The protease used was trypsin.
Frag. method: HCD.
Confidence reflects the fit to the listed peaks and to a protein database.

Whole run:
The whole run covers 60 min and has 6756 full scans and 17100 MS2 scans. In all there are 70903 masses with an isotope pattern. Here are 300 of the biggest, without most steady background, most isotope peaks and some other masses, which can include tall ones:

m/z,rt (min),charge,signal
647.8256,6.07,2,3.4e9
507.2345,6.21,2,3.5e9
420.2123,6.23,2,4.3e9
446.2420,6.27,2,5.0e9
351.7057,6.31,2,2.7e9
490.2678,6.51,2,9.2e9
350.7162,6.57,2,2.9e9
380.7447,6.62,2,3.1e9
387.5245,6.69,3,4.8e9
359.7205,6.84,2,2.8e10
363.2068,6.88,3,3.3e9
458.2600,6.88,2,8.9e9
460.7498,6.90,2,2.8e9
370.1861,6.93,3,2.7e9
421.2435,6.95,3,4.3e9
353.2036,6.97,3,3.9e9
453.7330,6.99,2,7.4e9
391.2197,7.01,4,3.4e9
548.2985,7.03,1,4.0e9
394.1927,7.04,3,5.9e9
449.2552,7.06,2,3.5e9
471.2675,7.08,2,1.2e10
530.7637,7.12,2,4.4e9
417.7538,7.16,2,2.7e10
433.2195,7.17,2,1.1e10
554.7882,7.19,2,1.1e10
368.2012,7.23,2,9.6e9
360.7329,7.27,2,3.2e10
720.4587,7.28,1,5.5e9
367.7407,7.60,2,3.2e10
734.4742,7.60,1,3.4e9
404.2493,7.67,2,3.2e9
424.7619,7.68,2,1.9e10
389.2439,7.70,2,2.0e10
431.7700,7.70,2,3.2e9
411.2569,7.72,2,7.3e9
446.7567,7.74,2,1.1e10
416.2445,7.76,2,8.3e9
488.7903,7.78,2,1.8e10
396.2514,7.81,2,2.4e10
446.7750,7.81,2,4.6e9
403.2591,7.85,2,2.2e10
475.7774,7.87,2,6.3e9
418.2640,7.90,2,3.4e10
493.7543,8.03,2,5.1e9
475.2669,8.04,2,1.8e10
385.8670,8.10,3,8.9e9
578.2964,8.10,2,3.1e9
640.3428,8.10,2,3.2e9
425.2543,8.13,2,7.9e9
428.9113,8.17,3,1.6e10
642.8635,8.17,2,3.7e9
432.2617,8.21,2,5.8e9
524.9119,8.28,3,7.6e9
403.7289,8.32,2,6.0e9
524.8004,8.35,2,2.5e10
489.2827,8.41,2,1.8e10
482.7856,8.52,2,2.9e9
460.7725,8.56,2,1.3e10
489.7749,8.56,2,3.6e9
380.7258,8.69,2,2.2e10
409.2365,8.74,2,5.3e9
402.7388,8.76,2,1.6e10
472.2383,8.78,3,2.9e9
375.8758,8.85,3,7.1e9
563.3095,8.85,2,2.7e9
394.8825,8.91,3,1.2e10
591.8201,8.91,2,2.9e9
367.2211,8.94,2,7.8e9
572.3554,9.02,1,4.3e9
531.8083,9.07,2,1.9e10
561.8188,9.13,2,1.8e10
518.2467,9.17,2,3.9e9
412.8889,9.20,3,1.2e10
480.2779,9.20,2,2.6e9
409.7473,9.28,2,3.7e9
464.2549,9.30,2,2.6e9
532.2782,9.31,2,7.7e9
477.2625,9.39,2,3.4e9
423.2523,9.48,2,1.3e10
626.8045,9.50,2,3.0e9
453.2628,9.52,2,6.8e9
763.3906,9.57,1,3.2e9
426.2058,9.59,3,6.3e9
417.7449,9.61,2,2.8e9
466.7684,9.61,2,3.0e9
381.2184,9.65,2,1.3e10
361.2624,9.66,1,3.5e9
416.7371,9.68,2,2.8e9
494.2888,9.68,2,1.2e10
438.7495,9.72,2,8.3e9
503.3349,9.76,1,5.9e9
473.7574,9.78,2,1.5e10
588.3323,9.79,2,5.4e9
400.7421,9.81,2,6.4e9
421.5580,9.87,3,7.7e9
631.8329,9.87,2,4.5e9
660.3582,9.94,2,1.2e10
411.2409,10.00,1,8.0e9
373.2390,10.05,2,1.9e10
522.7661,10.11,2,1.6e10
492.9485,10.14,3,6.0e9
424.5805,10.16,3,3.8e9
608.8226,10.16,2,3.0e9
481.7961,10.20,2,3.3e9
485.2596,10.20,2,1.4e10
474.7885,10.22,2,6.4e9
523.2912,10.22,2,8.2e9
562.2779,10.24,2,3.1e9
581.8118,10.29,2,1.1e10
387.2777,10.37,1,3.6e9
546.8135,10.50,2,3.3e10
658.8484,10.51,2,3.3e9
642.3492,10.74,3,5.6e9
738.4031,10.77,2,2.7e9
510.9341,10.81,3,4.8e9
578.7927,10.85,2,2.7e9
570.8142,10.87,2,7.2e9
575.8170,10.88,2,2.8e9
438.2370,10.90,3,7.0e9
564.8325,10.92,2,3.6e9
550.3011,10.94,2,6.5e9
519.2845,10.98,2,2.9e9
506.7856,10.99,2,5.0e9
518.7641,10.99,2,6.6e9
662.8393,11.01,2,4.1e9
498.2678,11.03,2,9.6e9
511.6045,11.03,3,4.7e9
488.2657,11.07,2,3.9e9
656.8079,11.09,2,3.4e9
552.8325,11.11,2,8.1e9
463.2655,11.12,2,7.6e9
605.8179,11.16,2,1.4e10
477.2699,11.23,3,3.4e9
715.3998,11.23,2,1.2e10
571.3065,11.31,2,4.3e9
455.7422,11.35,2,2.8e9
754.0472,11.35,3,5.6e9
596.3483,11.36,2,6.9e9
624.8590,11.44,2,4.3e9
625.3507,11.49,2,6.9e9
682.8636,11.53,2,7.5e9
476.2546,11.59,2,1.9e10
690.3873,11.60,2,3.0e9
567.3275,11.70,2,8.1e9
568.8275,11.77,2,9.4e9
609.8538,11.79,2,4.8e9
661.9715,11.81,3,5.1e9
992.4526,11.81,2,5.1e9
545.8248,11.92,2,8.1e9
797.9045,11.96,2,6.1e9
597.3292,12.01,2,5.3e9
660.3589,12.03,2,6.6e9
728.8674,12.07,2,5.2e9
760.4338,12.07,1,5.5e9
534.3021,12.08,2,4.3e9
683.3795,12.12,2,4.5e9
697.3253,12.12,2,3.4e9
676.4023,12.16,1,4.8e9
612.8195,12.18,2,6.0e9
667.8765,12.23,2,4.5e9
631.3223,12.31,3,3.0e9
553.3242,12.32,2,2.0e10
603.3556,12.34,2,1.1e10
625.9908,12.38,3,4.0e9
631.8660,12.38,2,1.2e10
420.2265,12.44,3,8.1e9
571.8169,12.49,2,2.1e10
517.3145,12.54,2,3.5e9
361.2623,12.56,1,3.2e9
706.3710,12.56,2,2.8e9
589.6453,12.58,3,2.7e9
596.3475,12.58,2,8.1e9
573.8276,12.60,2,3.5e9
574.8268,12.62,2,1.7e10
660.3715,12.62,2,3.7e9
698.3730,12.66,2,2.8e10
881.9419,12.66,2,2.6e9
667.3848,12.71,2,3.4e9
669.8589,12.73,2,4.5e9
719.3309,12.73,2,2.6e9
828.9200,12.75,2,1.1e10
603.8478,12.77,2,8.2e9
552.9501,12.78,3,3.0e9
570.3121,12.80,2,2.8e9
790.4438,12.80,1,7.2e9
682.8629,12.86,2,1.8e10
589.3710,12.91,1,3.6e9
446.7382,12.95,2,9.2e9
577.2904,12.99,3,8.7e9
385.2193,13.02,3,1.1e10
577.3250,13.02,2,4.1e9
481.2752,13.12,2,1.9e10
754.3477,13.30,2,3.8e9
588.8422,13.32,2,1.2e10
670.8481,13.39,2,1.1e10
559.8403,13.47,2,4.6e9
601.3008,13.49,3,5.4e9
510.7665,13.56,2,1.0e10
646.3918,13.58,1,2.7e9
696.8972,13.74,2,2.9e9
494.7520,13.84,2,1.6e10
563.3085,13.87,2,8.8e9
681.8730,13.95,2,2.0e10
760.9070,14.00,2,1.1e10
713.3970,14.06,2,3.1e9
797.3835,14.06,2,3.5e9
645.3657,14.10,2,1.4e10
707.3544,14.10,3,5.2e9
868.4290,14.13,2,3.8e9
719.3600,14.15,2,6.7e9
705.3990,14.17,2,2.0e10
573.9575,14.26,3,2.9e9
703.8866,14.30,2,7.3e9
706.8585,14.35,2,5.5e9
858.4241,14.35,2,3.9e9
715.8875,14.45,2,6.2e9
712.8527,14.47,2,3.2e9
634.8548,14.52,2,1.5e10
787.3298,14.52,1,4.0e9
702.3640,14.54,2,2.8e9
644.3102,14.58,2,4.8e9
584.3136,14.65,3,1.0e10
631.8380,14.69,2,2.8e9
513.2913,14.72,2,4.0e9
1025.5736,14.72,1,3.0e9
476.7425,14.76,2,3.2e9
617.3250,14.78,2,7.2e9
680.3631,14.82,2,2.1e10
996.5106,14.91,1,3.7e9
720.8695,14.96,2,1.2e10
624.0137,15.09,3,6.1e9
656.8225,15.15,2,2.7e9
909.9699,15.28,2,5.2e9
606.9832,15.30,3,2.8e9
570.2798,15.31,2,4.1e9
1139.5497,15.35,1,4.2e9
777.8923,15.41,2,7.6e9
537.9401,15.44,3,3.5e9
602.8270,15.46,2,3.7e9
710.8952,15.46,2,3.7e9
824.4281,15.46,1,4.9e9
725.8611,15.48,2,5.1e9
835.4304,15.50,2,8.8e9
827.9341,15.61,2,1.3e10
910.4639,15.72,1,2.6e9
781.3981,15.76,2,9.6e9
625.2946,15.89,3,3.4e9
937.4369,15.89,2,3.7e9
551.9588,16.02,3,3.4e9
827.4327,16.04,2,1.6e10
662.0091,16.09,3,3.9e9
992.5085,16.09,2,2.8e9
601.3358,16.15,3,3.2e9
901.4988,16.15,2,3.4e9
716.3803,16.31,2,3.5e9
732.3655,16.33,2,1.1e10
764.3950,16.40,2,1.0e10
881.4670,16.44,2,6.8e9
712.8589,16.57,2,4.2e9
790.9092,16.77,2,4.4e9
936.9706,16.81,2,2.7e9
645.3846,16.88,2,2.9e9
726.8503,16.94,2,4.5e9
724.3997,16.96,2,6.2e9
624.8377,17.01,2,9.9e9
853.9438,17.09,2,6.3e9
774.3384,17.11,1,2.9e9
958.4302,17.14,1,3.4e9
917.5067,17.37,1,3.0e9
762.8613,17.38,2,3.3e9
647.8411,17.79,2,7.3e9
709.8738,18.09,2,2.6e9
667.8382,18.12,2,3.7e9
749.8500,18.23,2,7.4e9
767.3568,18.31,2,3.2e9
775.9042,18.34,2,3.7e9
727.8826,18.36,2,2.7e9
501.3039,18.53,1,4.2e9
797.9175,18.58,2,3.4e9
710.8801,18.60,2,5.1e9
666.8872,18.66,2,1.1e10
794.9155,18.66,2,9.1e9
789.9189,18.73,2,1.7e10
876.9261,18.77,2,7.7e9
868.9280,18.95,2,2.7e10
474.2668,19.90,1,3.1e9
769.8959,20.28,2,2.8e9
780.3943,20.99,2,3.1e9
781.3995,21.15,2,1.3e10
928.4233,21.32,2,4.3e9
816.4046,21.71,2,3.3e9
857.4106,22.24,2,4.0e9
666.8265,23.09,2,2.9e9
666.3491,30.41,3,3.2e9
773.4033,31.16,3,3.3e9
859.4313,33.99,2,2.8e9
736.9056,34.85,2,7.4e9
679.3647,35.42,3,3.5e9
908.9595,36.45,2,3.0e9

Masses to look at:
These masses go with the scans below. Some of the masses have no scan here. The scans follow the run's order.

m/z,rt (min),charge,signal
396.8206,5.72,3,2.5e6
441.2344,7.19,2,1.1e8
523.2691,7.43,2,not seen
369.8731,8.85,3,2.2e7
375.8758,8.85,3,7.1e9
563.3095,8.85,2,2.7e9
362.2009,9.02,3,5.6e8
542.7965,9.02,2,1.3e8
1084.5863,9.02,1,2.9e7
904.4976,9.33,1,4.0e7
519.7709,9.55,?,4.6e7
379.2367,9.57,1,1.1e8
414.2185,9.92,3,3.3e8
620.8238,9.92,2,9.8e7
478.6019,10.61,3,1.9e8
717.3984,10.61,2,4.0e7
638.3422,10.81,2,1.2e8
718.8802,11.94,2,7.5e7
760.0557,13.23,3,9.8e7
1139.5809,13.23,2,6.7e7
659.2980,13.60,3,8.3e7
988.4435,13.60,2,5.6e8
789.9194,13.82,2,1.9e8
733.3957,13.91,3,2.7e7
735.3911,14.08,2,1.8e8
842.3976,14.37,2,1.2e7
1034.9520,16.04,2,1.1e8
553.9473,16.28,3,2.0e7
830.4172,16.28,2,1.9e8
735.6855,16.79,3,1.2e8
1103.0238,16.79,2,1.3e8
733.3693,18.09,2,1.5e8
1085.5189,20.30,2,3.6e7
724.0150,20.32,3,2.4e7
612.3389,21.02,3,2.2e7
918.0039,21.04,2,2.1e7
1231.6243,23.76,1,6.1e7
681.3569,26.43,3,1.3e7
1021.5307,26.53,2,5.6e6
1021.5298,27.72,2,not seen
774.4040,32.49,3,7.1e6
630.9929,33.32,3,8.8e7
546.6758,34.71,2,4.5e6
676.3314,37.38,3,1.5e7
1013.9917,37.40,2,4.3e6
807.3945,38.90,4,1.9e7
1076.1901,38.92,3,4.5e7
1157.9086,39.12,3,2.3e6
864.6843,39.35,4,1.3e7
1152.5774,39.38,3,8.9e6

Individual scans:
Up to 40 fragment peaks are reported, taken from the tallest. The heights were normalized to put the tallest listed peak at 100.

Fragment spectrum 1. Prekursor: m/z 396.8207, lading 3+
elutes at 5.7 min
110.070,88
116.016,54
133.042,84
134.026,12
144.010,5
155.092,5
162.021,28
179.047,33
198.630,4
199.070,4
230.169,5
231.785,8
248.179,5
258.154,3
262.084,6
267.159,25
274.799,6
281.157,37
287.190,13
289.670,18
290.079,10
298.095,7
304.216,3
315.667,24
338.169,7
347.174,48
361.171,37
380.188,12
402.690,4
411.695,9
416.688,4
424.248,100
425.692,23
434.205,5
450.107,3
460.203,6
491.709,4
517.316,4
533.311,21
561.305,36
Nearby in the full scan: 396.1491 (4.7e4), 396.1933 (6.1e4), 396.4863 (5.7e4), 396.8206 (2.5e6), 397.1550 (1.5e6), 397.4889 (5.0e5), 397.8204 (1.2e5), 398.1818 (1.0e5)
Best hit: [+229.1629]-GHHC[+57.0215]EC[+57.0215]C[+57.0215] [confident]
Peak assignments: 110.070 is immonium H | 133.042 is immonium C(cam) | 179.047 is y1+ | 230.169 is tag ion | 262.084 is C[+57.0215]E-CO internal | 281.157 is b3++ | 287.190 is b1+ | 290.079 is C[+57.0215]E internal | 298.095 is HC[+57.0215] internal | 361.171 is b4++ | 416.688 is b5-H2O++ | 424.248 is b2+ | 425.692 is b5++ | 450.107 is y3-H2O+ | 533.311 is a3+ | 561.305 is b3+

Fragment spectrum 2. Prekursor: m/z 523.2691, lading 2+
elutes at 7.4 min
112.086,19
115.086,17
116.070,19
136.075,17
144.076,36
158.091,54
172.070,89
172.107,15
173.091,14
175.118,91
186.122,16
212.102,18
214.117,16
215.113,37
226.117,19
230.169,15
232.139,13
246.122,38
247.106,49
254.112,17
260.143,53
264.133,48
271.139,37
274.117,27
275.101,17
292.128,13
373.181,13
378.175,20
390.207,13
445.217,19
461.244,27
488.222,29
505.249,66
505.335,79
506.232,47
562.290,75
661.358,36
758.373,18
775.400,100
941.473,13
Best hit: NGVNVTASQR [confident]
Peak assignments: 112.086 is immonium R-NH3 | 144.076 is a2+ | 158.091 is y1-NH3+ | 172.070 is b2+ | 173.091 is TA internal | 175.118 is y1+ | 186.122 is VN-CO internal | 214.117 is VN internal | 254.112 is b3-NH3+ | 271.139 is b3+ | 373.181 is y3-NH3+ | 390.207 is y3+ | 461.244 is y4+ | 562.290 is y5+ | 661.358 is y6+ | 758.373 is y7-NH3+ | 775.400 is y7+

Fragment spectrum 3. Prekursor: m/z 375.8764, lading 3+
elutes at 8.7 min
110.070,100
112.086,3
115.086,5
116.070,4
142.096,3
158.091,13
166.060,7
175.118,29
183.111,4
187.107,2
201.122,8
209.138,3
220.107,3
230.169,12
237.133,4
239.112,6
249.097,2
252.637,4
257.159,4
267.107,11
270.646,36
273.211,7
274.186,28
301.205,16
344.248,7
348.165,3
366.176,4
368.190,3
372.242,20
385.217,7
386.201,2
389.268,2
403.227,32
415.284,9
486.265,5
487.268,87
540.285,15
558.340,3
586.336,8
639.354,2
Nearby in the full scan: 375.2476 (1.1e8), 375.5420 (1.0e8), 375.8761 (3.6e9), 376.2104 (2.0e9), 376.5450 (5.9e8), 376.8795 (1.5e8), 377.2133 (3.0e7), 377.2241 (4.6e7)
Best hit: [+229.1629]-AADVHEVR [confident]
Peak assignments: 110.070 is immonium H | 112.086 is immonium R-NH3 | 158.091 is y1-NH3+ | 175.118 is y1+ | 209.138 is VH-CO internal | 230.169 is tag ion | 237.133 is VH internal | 239.112 is HE-CO internal | 249.097 is HE-H2O internal | 257.159 is y2-NH3+ | 267.107 is HE internal | 270.646 is y4++ | 273.211 is a1+ | 274.186 is y2+ | 301.205 is b1+ | 344.248 is a2+ | 348.165 is VHE-H2O internal | 366.176 is VHE internal | 372.242 is b2+ | 385.217 is y3-H2O+ | 386.201 is y3-NH3+ | 403.227 is y3+ | 487.268 is b3+ | 540.285 is y4+ | 558.340 is a4+ | 586.336 is b4+ | 639.354 is y5+

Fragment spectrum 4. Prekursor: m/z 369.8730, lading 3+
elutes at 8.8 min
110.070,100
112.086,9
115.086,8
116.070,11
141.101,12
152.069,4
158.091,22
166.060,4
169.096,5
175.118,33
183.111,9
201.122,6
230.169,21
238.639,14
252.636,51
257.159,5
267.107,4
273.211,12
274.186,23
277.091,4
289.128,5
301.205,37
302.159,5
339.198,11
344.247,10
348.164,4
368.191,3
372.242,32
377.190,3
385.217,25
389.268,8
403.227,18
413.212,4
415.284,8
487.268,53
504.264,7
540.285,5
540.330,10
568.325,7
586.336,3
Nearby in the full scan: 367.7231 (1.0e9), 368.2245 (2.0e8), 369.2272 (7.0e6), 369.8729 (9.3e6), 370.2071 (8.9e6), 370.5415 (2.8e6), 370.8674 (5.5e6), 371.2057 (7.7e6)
Compared with scan 3, this peptide measures about 18.01 Da lighter. Shared peaks include that scan's b1+, b2+, b3+, b4+, y1+ and y2+. Moved by the same mass: scan 3's y3+ to 385.217.
Best hit: [+229.1629]-AADVHE[-18.0106]VR [likely]
Peak assignments: 110.070 is immonium H | 112.086 is immonium R-NH3 | 158.091 is y1-NH3+ | 175.118 is y1+ | 230.169 is tag ion | 252.636 is y4-H2O++ | 257.159 is y2-NH3+ | 273.211 is a1+ | 274.186 is y2+ | 301.205 is b1+ | 344.247 is a2+ | 348.164 is VHE[-18.0106] internal | 368.191 is y3-NH3+ | 372.242 is b2+ | 385.217 is y3+ | 487.268 is b3+ | 504.264 is y4-H2O+ | 568.325 is b4-H2O+ | 586.336 is b4+

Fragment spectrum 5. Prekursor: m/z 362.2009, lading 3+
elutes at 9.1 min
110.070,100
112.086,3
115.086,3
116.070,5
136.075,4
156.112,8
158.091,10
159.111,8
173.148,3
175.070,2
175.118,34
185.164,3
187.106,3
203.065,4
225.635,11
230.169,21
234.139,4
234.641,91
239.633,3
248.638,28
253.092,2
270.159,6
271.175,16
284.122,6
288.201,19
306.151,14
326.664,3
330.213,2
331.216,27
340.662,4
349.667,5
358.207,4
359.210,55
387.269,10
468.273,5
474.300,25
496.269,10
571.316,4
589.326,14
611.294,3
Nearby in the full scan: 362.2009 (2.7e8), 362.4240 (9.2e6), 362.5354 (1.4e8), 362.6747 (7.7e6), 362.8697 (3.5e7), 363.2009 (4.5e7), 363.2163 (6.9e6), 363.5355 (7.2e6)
Best hit: [+229.1629]-EHDSVLR [confident]
Peak assignments: 110.070 is immonium H | 112.086 is immonium R-NH3 | 158.091 is y1-NH3+ | 159.111 is SV-CO internal | 175.070 is DS-CO internal | 175.118 is y1+ | 187.106 is SV internal | 203.065 is DS internal | 230.169 is tag ion | 239.633 is b2-H2O++ | 248.638 is b2++ | 253.092 is HD internal | 271.175 is y2-NH3+ | 288.201 is y2+ | 306.151 is b3++ | 331.216 is a1+ | 340.662 is b4-H2O++ | 349.667 is b4++ | 359.210 is b1+ | 387.269 is y3+ | 468.273 is a2+ | 474.300 is y4+ | 496.269 is b2+ | 571.316 is y5-H2O+ | 589.326 is y5+ | 611.294 is b3+

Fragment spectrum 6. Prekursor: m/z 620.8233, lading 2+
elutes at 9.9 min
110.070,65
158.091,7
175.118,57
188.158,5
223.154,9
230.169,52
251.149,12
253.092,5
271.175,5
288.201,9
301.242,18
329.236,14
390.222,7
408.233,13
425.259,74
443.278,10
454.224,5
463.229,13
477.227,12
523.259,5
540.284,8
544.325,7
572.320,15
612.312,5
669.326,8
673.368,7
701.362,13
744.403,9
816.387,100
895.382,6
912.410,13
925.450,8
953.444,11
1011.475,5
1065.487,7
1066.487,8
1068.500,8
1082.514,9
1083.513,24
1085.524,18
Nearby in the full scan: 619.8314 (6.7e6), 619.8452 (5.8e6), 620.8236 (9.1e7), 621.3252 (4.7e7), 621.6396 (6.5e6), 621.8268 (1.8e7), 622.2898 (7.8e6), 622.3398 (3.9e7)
Best hit: [+229.1629]-VNEEDHLR [confident]
Peak assignments: 110.070 is immonium H | 158.091 is y1-NH3+ | 175.118 is y1+ | 223.154 is HL-CO internal | 230.169 is tag ion | 251.149 is HL internal | 253.092 is DH internal | 271.175 is y2-NH3+ | 288.201 is y2+ | 301.242 is a1+ | 329.236 is b1+ | 408.233 is y3-NH3+ | 425.259 is y3+ | 443.278 is b2+ | 477.227 is b6++ | 523.259 is y4-NH3+ | 540.284 is y4+ | 544.325 is a3+ | 572.320 is b3+ | 612.312 is p-NH3++ | 669.326 is y5+ | 673.368 is a4+ | 701.362 is b4+ | 816.387 is b5+ | 895.382 is y7-NH3+ | 912.410 is y7+ | 925.450 is a6+ | 953.444 is b6+

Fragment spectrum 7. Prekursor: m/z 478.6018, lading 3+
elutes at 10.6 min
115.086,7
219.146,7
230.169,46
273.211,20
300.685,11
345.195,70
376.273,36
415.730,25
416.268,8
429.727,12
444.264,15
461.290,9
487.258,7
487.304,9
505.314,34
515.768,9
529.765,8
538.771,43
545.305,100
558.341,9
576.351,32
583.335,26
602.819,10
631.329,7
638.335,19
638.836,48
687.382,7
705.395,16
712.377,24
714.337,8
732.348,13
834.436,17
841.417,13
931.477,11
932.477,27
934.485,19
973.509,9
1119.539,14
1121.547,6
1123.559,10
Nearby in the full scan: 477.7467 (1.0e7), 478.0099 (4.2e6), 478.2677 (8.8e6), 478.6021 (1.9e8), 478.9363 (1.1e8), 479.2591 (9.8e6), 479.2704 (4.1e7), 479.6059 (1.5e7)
Best hit: [+229.1629]-DVREEAEK[+229.1629] [confident]
Peak assignments: 230.169 is tag ion | 300.685 is b3++ | 345.195 is b1+ | 376.273 is y1+ | 416.268 is a2+ | 429.727 is b5++ | 444.264 is b2+ | 487.258 is y6-NH3++ | 487.304 is y2-H2O+ | 505.314 is y2+ | 529.765 is b7++ | 545.305 is y7++ | 558.341 is y3-H2O+ | 576.351 is y3+ | 583.335 is b3-NH3+ | 687.382 is y4-H2O+ | 705.395 is y4+ | 712.377 is b4-NH3+ | 834.436 is y5+ | 841.417 is b5-NH3+ | 973.509 is y6-NH3+

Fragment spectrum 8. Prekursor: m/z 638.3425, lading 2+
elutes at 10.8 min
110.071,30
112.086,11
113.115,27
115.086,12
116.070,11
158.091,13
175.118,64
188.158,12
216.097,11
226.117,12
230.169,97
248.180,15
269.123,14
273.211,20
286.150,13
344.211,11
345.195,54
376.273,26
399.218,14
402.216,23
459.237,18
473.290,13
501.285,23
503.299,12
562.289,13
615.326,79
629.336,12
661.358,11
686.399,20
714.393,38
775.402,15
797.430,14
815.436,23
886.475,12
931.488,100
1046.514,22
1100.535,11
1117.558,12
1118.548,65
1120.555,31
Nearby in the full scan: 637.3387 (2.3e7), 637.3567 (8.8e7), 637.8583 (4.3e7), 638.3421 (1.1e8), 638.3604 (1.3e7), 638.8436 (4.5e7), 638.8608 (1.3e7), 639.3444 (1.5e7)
Against scan 2, the neutral mass is about 230.15 Da heavier. Recurring here: that scan's y1+, y5+, y6+ and y7+. Moved by the same mass: that scan's b2+ to 402.216, b3+ to 501.285.
Best hit: [+229.1629]-N[+0.9840]GVNVTASQR [confident]
Peak assignments: 112.086 is immonium R-NH3 | 158.091 is y1-NH3+ | 175.118 is y1+ | 216.097 is SQ internal | 230.169 is tag ion | 286.150 is y2-NH3+ | 345.195 is b1+ | 402.216 is b2+ | 473.290 is a3+ | 501.285 is b3+ | 562.289 is y5+ | 615.326 is b4+ | 629.336 is p-H2O++ | 661.358 is y6+ | 686.399 is a5+ | 714.393 is b5+ | 775.402 is y7+ | 797.430 is b6-H2O+ | 815.436 is b6+ | 886.475 is b7+ | 931.488 is y9+

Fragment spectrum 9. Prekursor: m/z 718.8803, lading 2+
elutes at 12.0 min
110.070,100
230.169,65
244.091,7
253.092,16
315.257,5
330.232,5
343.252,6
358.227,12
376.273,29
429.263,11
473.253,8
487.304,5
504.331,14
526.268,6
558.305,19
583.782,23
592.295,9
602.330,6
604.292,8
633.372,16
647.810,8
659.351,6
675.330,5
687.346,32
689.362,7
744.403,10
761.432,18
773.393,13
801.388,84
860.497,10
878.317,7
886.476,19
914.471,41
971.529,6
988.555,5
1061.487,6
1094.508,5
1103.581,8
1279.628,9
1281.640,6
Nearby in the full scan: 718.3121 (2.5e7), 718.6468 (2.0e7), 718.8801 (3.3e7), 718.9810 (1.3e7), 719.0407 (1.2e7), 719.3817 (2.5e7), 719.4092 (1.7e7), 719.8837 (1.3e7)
Best hit: [+229.1629]-LSSGNEEDK[+229.1629] [probable]
Peak assignments: 230.169 is tag ion | 315.257 is a1+ | 343.252 is b1+ | 376.273 is y1+ | 602.330 is y3-H2O+ | 1061.487 is b8+ | 1094.508 is y8+

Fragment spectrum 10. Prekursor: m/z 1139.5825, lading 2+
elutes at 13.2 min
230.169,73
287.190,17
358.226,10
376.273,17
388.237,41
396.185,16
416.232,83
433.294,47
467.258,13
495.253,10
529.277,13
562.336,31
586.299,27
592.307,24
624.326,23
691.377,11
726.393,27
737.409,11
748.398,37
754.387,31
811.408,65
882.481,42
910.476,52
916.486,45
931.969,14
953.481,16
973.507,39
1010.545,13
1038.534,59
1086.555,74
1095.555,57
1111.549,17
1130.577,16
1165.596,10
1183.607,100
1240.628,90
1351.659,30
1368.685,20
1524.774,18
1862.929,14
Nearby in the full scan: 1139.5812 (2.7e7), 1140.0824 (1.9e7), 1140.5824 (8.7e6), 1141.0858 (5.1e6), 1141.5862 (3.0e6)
Best hit: [+229.1629]-GEP[+15.9949]GPAGVQGPP[+15.9949]GPAGEEGK[+229.1629] [probable]
Peak assignments: 230.169 is tag ion | 287.190 is b1+ | 376.273 is y1+ | 388.237 is a2+ | 396.185 is QGPP[+15.9949] internal | 416.232 is b2+ | 433.294 is y2+ | 495.253 is P[+15.9949]GPAGV internal | 529.277 is b3+ | 562.336 is y3+ | 586.299 is b4+ | 592.307 is y10++ | 691.377 is y4+ | 726.393 is a6+ | 748.398 is y5+ | 754.387 is b6+ | 811.408 is b7+ | 882.481 is a8+ | 910.476 is b8+ | 916.486 is y7+ | 931.969 is y18++ | 973.507 is y8+ | 1010.545 is a9+ | 1038.534 is b9+ | 1086.555 is y9+ | 1095.555 is b10+ | 1130.577 is p-H2O++ | 1165.596 is y10-H2O+ | 1183.607 is y10+ | 1240.628 is y11+ | 1351.659 is y12-NH3+ | 1368.685 is y12+ | 1524.774 is y14+ | 1862.929 is y18+

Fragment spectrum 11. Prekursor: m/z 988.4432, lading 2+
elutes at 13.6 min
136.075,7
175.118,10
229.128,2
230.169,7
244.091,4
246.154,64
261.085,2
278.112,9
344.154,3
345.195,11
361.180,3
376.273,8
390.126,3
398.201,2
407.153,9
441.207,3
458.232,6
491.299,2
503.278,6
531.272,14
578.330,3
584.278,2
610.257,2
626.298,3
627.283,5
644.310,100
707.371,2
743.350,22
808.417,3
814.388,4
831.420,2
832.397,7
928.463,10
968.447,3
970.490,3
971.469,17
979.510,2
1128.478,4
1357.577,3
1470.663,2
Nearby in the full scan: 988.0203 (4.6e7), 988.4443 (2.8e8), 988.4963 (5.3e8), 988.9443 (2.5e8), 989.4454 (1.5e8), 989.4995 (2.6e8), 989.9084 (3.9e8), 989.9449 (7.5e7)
Best hit: YNEVLTQC[+57.0215]C[+57.0215]TESDK[+229.1629] [confident]
Peak assignments: 136.075 is immonium Y | 230.169 is tag ion | 261.085 is b2-NH3+ | 278.112 is b2+ | 376.273 is y1+ | 390.126 is b3-NH3+ | 407.153 is b3+ | 491.299 is y2+ | 578.330 is y3+ | 707.371 is y4+ | 808.417 is y5+ | 968.447 is y6+ | 1128.478 is y7+ | 1357.577 is y9+ | 1470.663 is y10+

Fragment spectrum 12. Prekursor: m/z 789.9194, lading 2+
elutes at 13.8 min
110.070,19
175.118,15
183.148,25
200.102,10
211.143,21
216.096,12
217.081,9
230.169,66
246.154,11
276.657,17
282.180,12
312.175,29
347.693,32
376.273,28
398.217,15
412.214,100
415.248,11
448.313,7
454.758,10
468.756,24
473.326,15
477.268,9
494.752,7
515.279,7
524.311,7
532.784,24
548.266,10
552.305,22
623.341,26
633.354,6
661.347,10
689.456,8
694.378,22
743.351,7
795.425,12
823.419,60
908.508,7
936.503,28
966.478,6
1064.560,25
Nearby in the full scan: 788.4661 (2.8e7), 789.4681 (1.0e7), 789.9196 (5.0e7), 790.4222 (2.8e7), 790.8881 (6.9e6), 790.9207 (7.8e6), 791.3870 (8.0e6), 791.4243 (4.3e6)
Best hit: [+229.1629]-GQHAAEIQPLAQS [confident]
Peak assignments: 110.070 is immonium H | 183.148 is PL-CO internal | 200.102 is AQ internal | 211.143 is PL internal | 216.096 is y2-H2O+ | 217.081 is y2-NH3+ | 230.169 is tag ion | 282.180 is PLA internal | 398.217 is b2-NH3+ | 412.214 is b6++ | 415.248 is b2+ | 468.756 is b7++ | 515.279 is y5+ | 524.311 is a3+ | 532.784 is b8++ | 552.305 is b3+ | 623.341 is b4+ | 694.378 is b5+ | 795.425 is a6+ | 823.419 is b6+ | 908.508 is a7+ | 936.503 is b7+ | 1064.560 is b8+

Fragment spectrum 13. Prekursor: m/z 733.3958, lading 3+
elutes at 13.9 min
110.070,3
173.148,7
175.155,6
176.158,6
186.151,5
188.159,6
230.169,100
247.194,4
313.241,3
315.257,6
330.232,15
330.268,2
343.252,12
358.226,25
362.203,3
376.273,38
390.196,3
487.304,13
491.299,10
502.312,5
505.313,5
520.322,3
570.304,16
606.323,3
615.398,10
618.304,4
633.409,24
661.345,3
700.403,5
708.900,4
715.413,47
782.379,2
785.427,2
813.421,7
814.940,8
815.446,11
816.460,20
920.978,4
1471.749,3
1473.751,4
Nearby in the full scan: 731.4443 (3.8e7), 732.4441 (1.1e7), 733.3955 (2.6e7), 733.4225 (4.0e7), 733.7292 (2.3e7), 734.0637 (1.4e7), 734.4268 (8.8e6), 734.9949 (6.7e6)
Best hit: [+229.1629]-QPDPDENK[+229.1629]PLDDK[+229.1629] [confident]
Peak assignments: 230.169 is tag ion | 330.232 is a1+ | 358.226 is b1+ | 376.273 is y1+ | 491.299 is y2+ | 570.304 is b3+ | 606.323 is y3+ | 708.900 is y8++ | 782.379 is b5+ | 813.421 is PDENK[+229.1629] internal | 814.940 is y10++ | 815.446 is y10++ iso1 | 816.460 is y5+ | 920.978 is y12++

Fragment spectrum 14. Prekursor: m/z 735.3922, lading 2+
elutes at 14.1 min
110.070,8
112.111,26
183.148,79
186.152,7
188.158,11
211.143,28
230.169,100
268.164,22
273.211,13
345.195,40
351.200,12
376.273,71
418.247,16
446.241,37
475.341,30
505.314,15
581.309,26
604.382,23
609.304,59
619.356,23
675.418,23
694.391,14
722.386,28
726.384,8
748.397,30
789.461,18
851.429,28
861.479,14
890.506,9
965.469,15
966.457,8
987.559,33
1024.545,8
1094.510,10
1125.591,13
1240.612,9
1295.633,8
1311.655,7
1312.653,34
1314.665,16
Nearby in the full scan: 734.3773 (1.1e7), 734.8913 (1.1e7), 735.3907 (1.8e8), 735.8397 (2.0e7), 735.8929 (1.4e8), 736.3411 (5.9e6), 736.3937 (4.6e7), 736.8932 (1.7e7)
Best hit: [+229.1629]-DTYIENEK[+229.1629] [likely]; else [+229.1629]-DTYLENEK[+229.1629] [unlikely]
Peak assignments, assuming the first: 230.169 is tag ion | 345.195 is b1+ | 376.273 is y1+ | 418.247 is a2+ | 446.241 is b2+ | 505.314 is y2+ | 581.309 is a3+ | 609.304 is b3+ | 619.356 is y3+ | 694.391 is a4+ | 722.386 is b4+ | 726.384 is p-H2O++ | 748.397 is y4+ | 851.429 is b5+ | 861.479 is y5+ | 965.469 is b6+ | 1024.545 is y6+ | 1094.510 is b7+ | 1125.591 is y7+

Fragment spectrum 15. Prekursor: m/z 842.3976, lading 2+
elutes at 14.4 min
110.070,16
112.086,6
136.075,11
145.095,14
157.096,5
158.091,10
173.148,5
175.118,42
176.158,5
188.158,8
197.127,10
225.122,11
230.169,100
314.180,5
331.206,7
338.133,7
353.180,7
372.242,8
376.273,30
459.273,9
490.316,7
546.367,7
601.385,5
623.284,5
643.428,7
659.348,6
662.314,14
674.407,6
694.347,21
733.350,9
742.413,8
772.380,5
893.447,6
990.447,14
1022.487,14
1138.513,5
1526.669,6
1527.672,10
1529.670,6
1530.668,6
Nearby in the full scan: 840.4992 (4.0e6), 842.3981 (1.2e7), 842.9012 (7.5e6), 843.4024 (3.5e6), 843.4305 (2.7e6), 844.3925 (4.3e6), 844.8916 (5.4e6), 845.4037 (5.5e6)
Best hit: [+229.1629]-TSEDAAADYAEGVR [probable]
Peak assignments: 112.086 is immonium R-NH3 | 136.075 is immonium Y | 158.091 is y1-NH3+ | 175.118 is y1+ | 230.169 is tag ion | 314.180 is y3-NH3+ | 331.206 is y3+ | 662.314 is b4+ | 694.347 is y6+ | 733.350 is b5+ | 990.447 is b8+ | 1022.487 is y10+

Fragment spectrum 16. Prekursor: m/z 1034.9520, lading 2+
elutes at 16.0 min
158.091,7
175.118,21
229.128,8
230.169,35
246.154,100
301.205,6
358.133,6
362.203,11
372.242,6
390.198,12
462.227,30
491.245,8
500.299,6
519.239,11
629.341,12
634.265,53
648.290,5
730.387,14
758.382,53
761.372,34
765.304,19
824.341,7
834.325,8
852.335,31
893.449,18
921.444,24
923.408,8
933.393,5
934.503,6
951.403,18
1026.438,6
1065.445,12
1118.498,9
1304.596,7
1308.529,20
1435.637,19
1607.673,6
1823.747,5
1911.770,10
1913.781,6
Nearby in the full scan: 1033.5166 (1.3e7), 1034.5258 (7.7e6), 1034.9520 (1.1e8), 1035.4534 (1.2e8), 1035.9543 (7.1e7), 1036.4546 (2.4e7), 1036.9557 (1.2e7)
Best hit: [+229.1629]-C[+57.0215]EDMSVNQDLADTDAR [confident]
Peak assignments: 158.091 is y1-NH3+ | 175.118 is y1+ | 229.128 is y2-NH3+ | 230.169 is tag ion | 246.154 is y2+ | 358.133 is NQD internal | 362.203 is a1+ | 390.198 is b1+ | 462.227 is y4+ | 491.245 is a2+ | 519.239 is b2+ | 634.265 is b3+ | 648.290 is y6+ | 761.372 is y7+ | 765.304 is b4+ | 824.341 is a5+ | 834.325 is b5-H2O+ | 852.335 is b5+ | 923.408 is a6+ | 933.393 is b6-H2O+ | 951.403 is b6+ | 1026.438 is p-NH3++ | 1065.445 is b7+ | 1118.498 is y10+ | 1304.596 is y12+ | 1308.529 is b9+ | 1435.637 is y13+ | 1607.673 is b12+ | 1823.747 is b14+

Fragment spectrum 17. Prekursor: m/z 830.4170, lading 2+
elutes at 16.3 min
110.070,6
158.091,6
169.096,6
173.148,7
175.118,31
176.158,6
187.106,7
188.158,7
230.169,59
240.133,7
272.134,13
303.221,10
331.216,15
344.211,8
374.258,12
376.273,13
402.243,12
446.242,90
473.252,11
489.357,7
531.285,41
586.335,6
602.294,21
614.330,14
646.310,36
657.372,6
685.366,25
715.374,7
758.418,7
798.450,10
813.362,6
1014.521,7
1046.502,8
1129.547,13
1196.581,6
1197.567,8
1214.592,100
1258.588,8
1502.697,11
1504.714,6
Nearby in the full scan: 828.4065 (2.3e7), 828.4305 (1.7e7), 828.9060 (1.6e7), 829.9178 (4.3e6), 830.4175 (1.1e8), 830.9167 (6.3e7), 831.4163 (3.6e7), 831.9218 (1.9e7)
Best hit: [+229.1629]-TDPAALTDDEINR [confident]
Peak assignments: 158.091 is y1-NH3+ | 169.096 is PA internal | 175.118 is y1+ | 230.169 is tag ion | 240.133 is PAA internal | 272.134 is y2-NH3+ | 303.221 is a1+ | 331.216 is b1+ | 402.243 is y3+ | 446.242 is b2+ | 531.285 is y4+ | 586.335 is a4+ | 614.330 is b4+ | 646.310 is y5+ | 657.372 is a5+ | 685.366 is b5+ | 798.450 is b6+ | 1014.521 is b8+ | 1046.502 is y9+ | 1129.547 is b9+ | 1196.581 is y11-H2O+ | 1197.567 is y11-NH3+ | 1214.592 is y11+ | 1258.588 is b10+

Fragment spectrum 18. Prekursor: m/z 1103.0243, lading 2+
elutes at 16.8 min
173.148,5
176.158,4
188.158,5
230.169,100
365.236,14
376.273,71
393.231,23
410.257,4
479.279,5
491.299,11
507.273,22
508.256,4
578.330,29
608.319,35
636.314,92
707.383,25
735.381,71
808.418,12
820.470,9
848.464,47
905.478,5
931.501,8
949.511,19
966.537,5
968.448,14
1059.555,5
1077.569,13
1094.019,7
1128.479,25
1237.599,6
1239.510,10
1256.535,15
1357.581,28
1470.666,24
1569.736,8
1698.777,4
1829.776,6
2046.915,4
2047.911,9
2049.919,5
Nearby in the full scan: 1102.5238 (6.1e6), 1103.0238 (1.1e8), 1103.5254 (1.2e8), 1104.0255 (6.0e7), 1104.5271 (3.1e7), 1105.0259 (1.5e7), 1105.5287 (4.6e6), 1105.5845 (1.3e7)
Compared with scan 11, this peptide measures about 229.16 Da heavier. The peaks in common include that scan's y1+, y2+, y3+, y5+, y6+, y7+, y9+ and y10+. Moved by the same mass: that scan's b2+ to 507.273, b3+ to 636.314.
Best hit: [+229.1629]-YNEVLTQC[+57.0215]C[+57.0215]TESDK[+229.1629] [confident]
Peak assignments: 230.169 is tag ion | 365.236 is a1+ | 376.273 is y1+ | 393.231 is b1+ | 479.279 is a2+ | 491.299 is y2+ | 507.273 is b2+ | 578.330 is y3+ | 608.319 is a3+ | 636.314 is b3+ | 707.383 is a4+ | 735.381 is b4+ | 808.418 is y5+ | 820.470 is a5+ | 848.464 is b5+ | 931.501 is b6-H2O+ | 949.511 is b6+ | 968.448 is y6+ | 1059.555 is b7-H2O+ | 1077.569 is b7+ | 1094.019 is p-H2O++ | 1128.479 is y7+ | 1237.599 is b8+ | 1239.510 is y8-NH3+ | 1256.535 is y8+ | 1357.581 is y9+ | 1470.666 is y10+ | 1569.736 is y11+ | 1698.777 is y12+ | 1829.776 is b13+

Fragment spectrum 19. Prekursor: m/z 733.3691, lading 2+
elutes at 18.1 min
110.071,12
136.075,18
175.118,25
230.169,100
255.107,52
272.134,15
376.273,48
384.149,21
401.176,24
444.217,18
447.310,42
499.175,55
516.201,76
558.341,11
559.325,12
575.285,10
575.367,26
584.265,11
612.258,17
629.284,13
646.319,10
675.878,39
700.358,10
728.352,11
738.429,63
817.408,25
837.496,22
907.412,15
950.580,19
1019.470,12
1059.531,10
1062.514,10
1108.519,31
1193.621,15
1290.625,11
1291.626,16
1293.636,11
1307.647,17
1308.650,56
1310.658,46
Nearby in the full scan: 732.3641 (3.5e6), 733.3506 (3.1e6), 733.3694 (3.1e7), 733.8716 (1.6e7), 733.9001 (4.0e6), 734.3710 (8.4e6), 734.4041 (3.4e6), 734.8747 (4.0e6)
Best hit: [+229.1629]-LTDEEIEMTR [probable]
Peak assignments: 175.118 is y1+ | 230.169 is tag ion | 559.325 is b3+ | 817.408 is b5+ | 907.412 is y7+ | 1059.531 is b7+ | 1291.626 is b9+

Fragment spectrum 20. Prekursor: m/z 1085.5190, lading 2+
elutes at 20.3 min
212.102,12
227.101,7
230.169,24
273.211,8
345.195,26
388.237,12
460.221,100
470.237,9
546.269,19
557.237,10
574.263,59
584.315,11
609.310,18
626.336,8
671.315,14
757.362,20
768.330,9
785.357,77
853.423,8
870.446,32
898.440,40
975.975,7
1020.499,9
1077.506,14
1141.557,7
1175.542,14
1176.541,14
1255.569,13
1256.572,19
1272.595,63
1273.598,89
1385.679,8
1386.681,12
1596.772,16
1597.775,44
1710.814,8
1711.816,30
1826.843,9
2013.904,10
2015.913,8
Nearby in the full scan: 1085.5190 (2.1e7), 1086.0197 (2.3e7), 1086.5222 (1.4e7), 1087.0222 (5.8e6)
Best hit: [+229.1629]-DDNPNLPPFQRPEAEAM [probable]
Peak assignments: 212.102 is NP internal | 227.101 is PE internal | 230.169 is tag ion | 345.195 is b1+ | 460.221 is b2+ | 470.237 is PPFQ internal | 546.269 is a3+ | 557.237 is b3-NH3+ | 574.263 is b3+ | 626.336 is PPFQR internal | 671.315 is b4+ | 757.362 is a5+ | 768.330 is b5-NH3+ | 785.357 is b5+ | 870.446 is a6+ | 898.440 is b6+ | 1175.542 is y10+ | 1176.541 is y10+ iso1 | 1255.569 is y11-NH3+ | 1256.572 is y11-NH3+ iso1 | 1272.595 is y11+ | 1273.598 is y11+ iso1 | 1385.679 is y12+ | 1386.681 is y12+ iso1 | 1596.772 is y14+ | 1710.814 is y15+

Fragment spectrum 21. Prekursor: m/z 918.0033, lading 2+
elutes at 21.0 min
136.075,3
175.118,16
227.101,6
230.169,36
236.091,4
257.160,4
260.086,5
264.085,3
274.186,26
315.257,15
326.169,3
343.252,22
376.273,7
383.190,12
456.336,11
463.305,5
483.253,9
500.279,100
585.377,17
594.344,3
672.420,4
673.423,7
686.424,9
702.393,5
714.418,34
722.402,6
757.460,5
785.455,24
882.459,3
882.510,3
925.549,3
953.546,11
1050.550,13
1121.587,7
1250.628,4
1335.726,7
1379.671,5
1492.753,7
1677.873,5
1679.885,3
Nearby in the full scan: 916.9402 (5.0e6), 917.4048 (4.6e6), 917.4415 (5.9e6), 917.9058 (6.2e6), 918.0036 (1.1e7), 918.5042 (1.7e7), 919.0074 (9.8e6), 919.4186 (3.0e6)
Best hit: [+229.1629]-IIEEAPAPGIDPEVR [confident]
Peak assignments: 175.118 is y1+ | 227.101 is PE internal | 230.169 is tag ion | 257.160 is y2-NH3+ | 274.186 is y2+ | 315.257 is a1+ | 326.169 is IDP internal | 343.252 is b1+ | 383.190 is PGID internal | 456.336 is b2+ | 483.253 is y4-NH3+ | 500.279 is y4+ | 585.377 is b3+ | 686.424 is a4+ | 714.418 is b4+ | 757.460 is a5+ | 785.455 is b5+ | 882.459 is y8+ | 882.510 is b6+ | 925.549 is a7+ | 953.546 is b7+ | 1050.550 is y10+ | 1121.587 is y11+ | 1250.628 is y12+ | 1335.726 is b11+ | 1379.671 is y13+ | 1492.753 is y14+

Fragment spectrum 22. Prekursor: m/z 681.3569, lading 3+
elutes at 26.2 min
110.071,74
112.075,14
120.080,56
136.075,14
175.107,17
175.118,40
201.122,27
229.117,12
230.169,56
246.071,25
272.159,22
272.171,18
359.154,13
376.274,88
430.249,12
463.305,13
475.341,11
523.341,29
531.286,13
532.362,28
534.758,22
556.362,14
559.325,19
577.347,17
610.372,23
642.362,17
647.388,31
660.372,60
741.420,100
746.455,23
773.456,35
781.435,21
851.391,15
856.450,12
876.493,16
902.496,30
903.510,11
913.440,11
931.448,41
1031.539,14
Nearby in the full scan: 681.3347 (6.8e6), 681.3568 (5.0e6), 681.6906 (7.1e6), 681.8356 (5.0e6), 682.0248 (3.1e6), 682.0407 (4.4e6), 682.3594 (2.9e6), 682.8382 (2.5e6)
Best hit: [+229.1629]-LSETIEETEGNSFK[+229.1629] [confident]
Peak assignments: 120.080 is immonium F | 230.169 is tag ion | 376.274 is y1+ | 523.341 is y2+ | 559.325 is b3+ | 610.372 is y3+ | 642.362 is b4-H2O+ | 660.372 is b4+ | 773.456 is b5+ | 781.435 is y5+ | 902.496 is b6+ | 1031.539 is b7+

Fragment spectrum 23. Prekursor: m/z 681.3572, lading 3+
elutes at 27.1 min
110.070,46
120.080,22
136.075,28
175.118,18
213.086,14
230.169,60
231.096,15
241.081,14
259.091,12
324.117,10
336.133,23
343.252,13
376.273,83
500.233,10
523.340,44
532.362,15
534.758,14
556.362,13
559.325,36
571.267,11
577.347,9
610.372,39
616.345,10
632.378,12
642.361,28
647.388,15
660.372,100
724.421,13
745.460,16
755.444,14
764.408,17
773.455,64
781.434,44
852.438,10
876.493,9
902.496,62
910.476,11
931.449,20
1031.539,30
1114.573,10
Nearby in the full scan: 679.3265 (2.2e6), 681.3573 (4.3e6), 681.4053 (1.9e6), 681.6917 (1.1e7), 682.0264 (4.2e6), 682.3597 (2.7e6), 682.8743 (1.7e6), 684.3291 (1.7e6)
The same precursor as scan 22. Recurring here: scan 22's b4+, b5+, b6+, b7+, y1+, y2+, y3+ and y5+.
Best hit: [+229.1629]-LSETIEETEGNSFK[+229.1629] [confident]
Peak assignments: 120.080 is immonium F | 213.086 is ET-H2O internal | 230.169 is tag ion | 231.096 is ET internal | 241.081 is EE-H2O internal | 259.091 is EE internal | 343.252 is b1+ | 376.273 is y1+ | 523.340 is y2+ | 559.325 is b3+ | 610.372 is y3+ | 632.378 is a4+ | 642.361 is b4-H2O+ | 660.372 is b4+ | 724.421 is y4+ | 745.460 is a5+ | 755.444 is b5-H2O+ | 764.408 is y5-NH3+ | 773.455 is b5+ | 781.434 is y5+ | 902.496 is b6+ | 910.476 is y6+ | 1031.539 is b7+ | 1114.573 is b8-H2O+

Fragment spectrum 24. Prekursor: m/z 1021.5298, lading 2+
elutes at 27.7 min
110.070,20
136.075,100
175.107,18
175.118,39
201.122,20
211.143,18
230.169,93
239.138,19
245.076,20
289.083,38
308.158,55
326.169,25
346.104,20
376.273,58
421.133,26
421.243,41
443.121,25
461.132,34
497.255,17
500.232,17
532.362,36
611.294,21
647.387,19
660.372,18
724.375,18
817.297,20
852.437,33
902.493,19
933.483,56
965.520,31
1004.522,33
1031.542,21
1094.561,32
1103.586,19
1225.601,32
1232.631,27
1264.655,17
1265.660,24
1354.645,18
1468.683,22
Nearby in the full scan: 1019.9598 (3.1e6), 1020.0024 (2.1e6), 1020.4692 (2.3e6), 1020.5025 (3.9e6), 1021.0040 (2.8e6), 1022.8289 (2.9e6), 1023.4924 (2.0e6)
Same neutral mass as scan 22, in a different charge state. Recurring here: that scan's b4+, b6+, b7+ and y1+.
Best hit: [+229.1629]-LSETIEETEGNSFK[+229.1629] [probable]
Peak assignments: 230.169 is tag ion | 376.273 is y1+ | 497.255 is y7-H2O++ | 660.372 is b4+ | 902.493 is b6+ | 1031.542 is b7+

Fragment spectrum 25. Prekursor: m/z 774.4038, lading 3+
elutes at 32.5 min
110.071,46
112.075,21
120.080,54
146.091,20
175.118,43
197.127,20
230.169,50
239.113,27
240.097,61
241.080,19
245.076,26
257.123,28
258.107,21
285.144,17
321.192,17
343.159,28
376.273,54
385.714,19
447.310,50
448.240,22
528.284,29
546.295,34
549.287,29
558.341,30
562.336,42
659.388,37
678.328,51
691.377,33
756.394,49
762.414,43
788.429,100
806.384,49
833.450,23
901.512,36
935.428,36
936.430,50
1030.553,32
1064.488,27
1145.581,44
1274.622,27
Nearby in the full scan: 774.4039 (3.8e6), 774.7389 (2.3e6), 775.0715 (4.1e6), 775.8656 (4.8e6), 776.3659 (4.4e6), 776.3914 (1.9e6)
Best hit: [+229.1629]-TQVTELEDELTAAEDAK[+229.1629] [confident]
Peak assignments: 230.169 is tag ion | 376.273 is y1+ | 447.310 is y2+ | 558.341 is b3+ | 562.336 is y3+ | 659.388 is b4+ | 691.377 is y4+ | 762.414 is y5+ | 788.429 is b5+ | 833.450 is y6+ | 901.512 is b6+ | 1030.553 is b7+ | 1145.581 is b8+ | 1274.622 is b9+

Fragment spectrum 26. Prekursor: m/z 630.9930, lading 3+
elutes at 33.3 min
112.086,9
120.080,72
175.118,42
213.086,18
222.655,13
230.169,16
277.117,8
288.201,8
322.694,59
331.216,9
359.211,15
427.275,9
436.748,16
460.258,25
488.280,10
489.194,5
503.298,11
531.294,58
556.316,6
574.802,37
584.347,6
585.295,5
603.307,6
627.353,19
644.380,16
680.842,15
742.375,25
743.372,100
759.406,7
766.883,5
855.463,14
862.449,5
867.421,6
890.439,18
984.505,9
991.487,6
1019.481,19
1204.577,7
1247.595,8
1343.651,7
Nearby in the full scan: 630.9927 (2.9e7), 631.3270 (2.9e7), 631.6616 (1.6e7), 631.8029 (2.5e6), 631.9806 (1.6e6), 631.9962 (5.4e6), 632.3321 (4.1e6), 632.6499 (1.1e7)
Best hit: [+229.1629]-ETAPDFELDAELRR [confident]
Peak assignments: 112.086 is immonium R-NH3 | 120.080 is immonium F | 175.118 is y1+ | 213.086 is PD internal | 222.655 is y3++ | 230.169 is tag ion | 277.117 is FE internal | 322.694 is y5++ | 331.216 is y2+ | 359.211 is b1+ | 427.275 is y3-NH3+ | 436.748 is y7++ | 460.258 is b2+ | 489.194 is PDFE internal | 503.298 is a3+ | 531.294 is b3+ | 556.316 is y4-NH3+ | 574.802 is y9++ | 627.353 is y5-NH3+ | 644.380 is y5+ | 680.842 is y11++ | 742.375 is y6-NH3+ | 743.372 is b5+ | 759.406 is y6+ | 766.883 is y13++ | 855.463 is y7-NH3+ | 862.449 is a6+ | 890.439 is b6+ | 984.505 is y8-NH3+ | 991.487 is a7+ | 1019.481 is b7+ | 1247.595 is b9+ | 1343.651 is y11-NH3+

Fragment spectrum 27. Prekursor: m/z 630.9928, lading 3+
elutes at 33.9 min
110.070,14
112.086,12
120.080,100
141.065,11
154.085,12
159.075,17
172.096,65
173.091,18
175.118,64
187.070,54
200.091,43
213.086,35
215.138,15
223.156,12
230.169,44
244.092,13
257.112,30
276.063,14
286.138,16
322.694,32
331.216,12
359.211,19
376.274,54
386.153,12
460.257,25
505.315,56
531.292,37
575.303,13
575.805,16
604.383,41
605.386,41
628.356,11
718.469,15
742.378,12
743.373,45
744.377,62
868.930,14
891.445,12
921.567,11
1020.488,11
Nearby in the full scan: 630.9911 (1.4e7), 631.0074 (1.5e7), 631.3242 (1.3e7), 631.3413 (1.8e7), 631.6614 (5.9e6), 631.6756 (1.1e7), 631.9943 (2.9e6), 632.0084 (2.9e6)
Same precursor as scan 26. The peaks in common include that scan's b1+, b2+, b3+, b5+, y1+, y2+ and y5++.
Best hit: [+229.1629]-ETAPDFELDAELRR [confident]
Peak assignments: 112.086 is immonium R-NH3 | 120.080 is immonium F | 175.118 is y1+ | 230.169 is tag ion | 322.694 is y5++ | 331.216 is y2+ | 359.211 is b1+ | 460.257 is b2+ | 531.292 is b3+ | 742.378 is y6-NH3+ | 743.373 is b5+

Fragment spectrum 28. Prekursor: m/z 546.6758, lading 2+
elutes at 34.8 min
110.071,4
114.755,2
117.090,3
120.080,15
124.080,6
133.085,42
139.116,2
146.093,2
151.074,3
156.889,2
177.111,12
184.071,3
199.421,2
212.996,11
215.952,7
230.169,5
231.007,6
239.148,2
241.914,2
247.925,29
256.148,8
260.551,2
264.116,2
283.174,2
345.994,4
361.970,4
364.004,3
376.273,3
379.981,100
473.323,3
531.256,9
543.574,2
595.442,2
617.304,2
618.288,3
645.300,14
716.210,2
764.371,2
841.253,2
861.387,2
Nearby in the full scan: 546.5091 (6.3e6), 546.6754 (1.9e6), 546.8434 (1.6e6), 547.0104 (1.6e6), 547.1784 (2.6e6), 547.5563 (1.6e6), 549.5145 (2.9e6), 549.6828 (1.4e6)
Best hit: no peptide assigned

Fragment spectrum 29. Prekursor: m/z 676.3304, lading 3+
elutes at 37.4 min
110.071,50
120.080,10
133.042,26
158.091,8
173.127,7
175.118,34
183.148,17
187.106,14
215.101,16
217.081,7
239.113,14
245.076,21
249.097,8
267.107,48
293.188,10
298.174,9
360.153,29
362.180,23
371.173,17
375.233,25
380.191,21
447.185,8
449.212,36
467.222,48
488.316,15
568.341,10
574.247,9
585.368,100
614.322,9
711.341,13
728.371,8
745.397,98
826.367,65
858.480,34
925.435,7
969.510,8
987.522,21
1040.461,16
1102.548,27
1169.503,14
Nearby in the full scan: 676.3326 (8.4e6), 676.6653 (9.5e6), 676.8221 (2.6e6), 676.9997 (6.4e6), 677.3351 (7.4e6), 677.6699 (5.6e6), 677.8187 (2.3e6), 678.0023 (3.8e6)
Best hit: HEISPFDVDEIC[+57.0215]PISLR [confident]
Peak assignments: 110.071 is immonium H | 120.080 is immonium F | 133.042 is immonium C(cam) | 158.091 is y1-NH3+ | 175.118 is y1+ | 187.106 is DV-CO internal | 215.101 is DV internal | 217.081 is DE-CO internal | 239.113 is a2+ | 245.076 is DE internal | 249.097 is b2-H2O+ | 267.107 is b2+ | 293.188 is y5++ | 298.174 is ISP internal | 360.153 is PFD internal | 362.180 is b3-H2O+ | 371.173 is IC[+57.0215]P internal | 375.233 is y3+ | 380.191 is b3+ | 447.185 is SPFD internal | 449.212 is b4-H2O+ | 467.222 is b4+ | 488.316 is y4+ | 568.341 is y5-NH3+ | 574.247 is PFDVD internal | 585.368 is y5+ | 711.341 is b6+ | 728.371 is y6-NH3+ | 745.397 is y6+ | 826.367 is b7+ | 858.480 is y7+ | 925.435 is b8+ | 969.510 is y8-H2O+ | 987.522 is y8+ | 1040.461 is b9+ | 1102.548 is y9+ | 1169.503 is b10+

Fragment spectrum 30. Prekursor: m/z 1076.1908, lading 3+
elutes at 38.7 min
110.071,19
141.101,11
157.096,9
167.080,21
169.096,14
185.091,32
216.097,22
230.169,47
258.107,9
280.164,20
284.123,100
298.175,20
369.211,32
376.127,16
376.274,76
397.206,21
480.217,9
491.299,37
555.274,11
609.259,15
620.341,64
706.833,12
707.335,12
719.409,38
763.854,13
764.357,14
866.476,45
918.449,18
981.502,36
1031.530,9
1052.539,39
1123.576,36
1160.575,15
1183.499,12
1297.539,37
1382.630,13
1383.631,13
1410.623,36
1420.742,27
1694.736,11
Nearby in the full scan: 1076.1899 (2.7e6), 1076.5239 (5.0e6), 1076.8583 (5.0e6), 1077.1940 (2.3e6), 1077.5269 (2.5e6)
Best hit: SQC[+57.0215]LAEIEHDNIPADLPSIAADFVEDK[+229.1629] [confident]
Peak assignments: 110.071 is immonium H | 141.101 is PA-CO internal | 157.096 is PS-CO internal | 167.080 is PS-H2O internal | 169.096 is PA internal | 185.091 is PS internal | 216.097 is b2+ | 230.169 is tag ion | 258.107 is AAD internal | 280.164 is LPS-H2O internal | 284.123 is PAD internal | 298.175 is LPS internal | 369.211 is PSIA internal | 376.127 is b3+ | 376.274 is y1+ | 397.206 is IPAD internal | 480.217 is HDNI internal | 491.299 is y2+ | 555.274 is PSIAAD internal | 620.341 is y3+ | 719.409 is y4+ | 866.476 is y5+ | 981.502 is y6+ | 1052.539 is y7+ | 1123.576 is y8+ | 1183.499 is b10+ | 1297.539 is b11+ | 1382.630 is a12+ | 1383.631 is a12+ iso1 | 1410.623 is b12+ | 1420.742 is y11+

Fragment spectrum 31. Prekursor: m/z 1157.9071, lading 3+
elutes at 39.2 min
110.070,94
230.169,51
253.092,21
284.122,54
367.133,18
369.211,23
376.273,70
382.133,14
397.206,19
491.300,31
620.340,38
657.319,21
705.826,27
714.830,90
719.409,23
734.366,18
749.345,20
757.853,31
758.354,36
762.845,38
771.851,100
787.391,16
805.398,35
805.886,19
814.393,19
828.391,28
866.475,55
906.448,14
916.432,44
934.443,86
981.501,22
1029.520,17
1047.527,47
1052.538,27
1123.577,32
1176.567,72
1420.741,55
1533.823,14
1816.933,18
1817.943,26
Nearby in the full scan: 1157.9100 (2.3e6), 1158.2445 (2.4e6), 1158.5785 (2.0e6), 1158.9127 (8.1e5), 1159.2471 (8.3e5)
Best hit: not identified

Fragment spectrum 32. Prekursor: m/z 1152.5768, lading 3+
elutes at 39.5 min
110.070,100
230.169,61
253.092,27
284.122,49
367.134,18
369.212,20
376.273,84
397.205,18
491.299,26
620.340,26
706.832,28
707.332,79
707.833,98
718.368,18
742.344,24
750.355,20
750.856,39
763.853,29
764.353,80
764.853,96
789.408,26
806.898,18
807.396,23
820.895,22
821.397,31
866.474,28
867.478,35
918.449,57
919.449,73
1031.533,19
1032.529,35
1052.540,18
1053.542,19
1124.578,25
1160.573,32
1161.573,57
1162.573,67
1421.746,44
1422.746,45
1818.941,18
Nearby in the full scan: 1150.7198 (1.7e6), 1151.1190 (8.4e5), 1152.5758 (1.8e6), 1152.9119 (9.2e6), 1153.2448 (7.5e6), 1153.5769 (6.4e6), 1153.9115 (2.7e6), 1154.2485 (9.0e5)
Compared with scan 30, this peptide measures about 229.16 Da heavier. Shared peaks include that scan's y1+, y2+, y3+, y5+ and y7+.
Best hit: [+229.1629]-SQC[+57.0215]LAEIEHDNIPADLPSIAADFVEDK[+229.1629] [probable]
Peak assignments: 110.070 is immonium H | 230.169 is tag ion | 284.122 is PAD internal | 367.134 is HDN internal | 369.212 is PSIA internal | 376.273 is y1+ | 397.205 is IPAD internal | 491.299 is y2+ | 620.340 is y3+ | 706.832 is b10++ | 718.368 is b4+ | 763.853 is b11++ | 789.408 is b5+ | 866.474 is y5+ | 918.449 is b6+ | 1031.533 is b7+ | 1052.540 is y7+ | 1053.542 is y7+ iso1 | 1160.573 is b8+

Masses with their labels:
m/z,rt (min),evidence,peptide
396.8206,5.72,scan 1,[+229.1629]-GHHC[+57.0215]EC[+57.0215]C[+57.0215]
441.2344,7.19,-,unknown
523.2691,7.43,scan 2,NGVNVTASQR
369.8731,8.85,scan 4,[+229.1629]-AADVHE[-18.0106]VR (uncertain)
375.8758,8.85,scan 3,[+229.1629]-AADVHEVR
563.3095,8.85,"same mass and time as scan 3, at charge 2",[+229.1629]-AADVHEVR
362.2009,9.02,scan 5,[+229.1629]-EHDSVLR
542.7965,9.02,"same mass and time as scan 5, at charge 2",[+229.1629]-EHDSVLR
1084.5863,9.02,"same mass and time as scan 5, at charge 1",[+229.1629]-EHDSVLR
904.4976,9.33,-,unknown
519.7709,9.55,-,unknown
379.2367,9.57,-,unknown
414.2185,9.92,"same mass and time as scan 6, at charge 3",[+229.1629]-VNEEDHLR
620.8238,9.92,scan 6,[+229.1629]-VNEEDHLR
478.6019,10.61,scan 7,[+229.1629]-DVREEAEK[+229.1629]
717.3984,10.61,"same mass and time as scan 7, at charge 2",[+229.1629]-DVREEAEK[+229.1629]
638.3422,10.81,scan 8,[+229.1629]-N[+0.9840]GVNVTASQR
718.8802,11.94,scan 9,[+229.1629]-LSSGNEEDK[+229.1629]
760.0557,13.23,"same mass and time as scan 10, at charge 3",[+229.1629]-GEP[+15.9949]GPAGVQGPP[+15.9949]GPAGEEGK[+229.1629]
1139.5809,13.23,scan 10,[+229.1629]-GEP[+15.9949]GPAGVQGPP[+15.9949]GPAGEEGK[+229.1629]
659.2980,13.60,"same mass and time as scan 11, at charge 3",YNEVLTQC[+57.0215]C[+57.0215]TESDK[+229.1629]
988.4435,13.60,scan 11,YNEVLTQC[+57.0215]C[+57.0215]TESDK[+229.1629]
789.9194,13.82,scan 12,[+229.1629]-GQHAAEIQPLAQS
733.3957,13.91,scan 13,[+229.1629]-QPDPDENK[+229.1629]PLDDK[+229.1629]
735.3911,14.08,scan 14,[+229.1629]-DTYIENEK[+229.1629] (I or L uncertain)
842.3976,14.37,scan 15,[+229.1629]-TSEDAAADYAEGVR
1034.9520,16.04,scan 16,[+229.1629]-C[+57.0215]EDMSVNQDLADTDAR
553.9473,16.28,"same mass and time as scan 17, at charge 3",[+229.1629]-TDPAALTDDEINR
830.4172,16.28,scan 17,[+229.1629]-TDPAALTDDEINR
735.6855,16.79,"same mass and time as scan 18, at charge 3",[+229.1629]-YNEVLTQC[+57.0215]C[+57.0215]TESDK[+229.1629]
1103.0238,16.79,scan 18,[+229.1629]-YNEVLTQC[+57.0215]C[+57.0215]TESDK[+229.1629]
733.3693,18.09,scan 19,[+229.1629]-LTDEEIEMTR
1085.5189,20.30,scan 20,[+229.1629]-DDNPNLPPFQRPEAEAM
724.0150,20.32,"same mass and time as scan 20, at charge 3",[+229.1629]-DDNPNLPPFQRPEAEAM
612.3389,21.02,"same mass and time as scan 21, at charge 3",[+229.1629]-IIEEAPAPGIDPEVR
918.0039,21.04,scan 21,[+229.1629]-IIEEAPAPGIDPEVR
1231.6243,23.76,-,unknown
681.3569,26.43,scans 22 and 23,[+229.1629]-LSETIEETEGNSFK[+229.1629]
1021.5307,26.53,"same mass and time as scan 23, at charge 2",[+229.1629]-LSETIEETEGNSFK[+229.1629]
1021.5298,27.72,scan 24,[+229.1629]-LSETIEETEGNSFK[+229.1629]
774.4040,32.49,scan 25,[+229.1629]-TQVTELEDELTAAEDAK[+229.1629]
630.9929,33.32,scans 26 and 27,[+229.1629]-ETAPDFELDAELRR
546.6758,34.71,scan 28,unknown
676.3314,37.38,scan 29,HEISPFDVDEIC[+57.0215]PISLR
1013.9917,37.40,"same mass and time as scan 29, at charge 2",HEISPFDVDEIC[+57.0215]PISLR
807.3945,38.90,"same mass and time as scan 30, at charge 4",SQC[+57.0215]LAEIEHDNIPADLPSIAADFVEDK[+229.1629]
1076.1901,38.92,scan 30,SQC[+57.0215]LAEIEHDNIPADLPSIAADFVEDK[+229.1629]
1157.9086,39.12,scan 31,unknown
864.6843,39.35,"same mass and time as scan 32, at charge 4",[+229.1629]-SQC[+57.0215]LAEIEHDNIPADLPSIAADFVEDK[+229.1629]
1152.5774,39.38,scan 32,[+229.1629]-SQC[+57.0215]LAEIEHDNIPADLPSIAADFVEDK[+229.1629]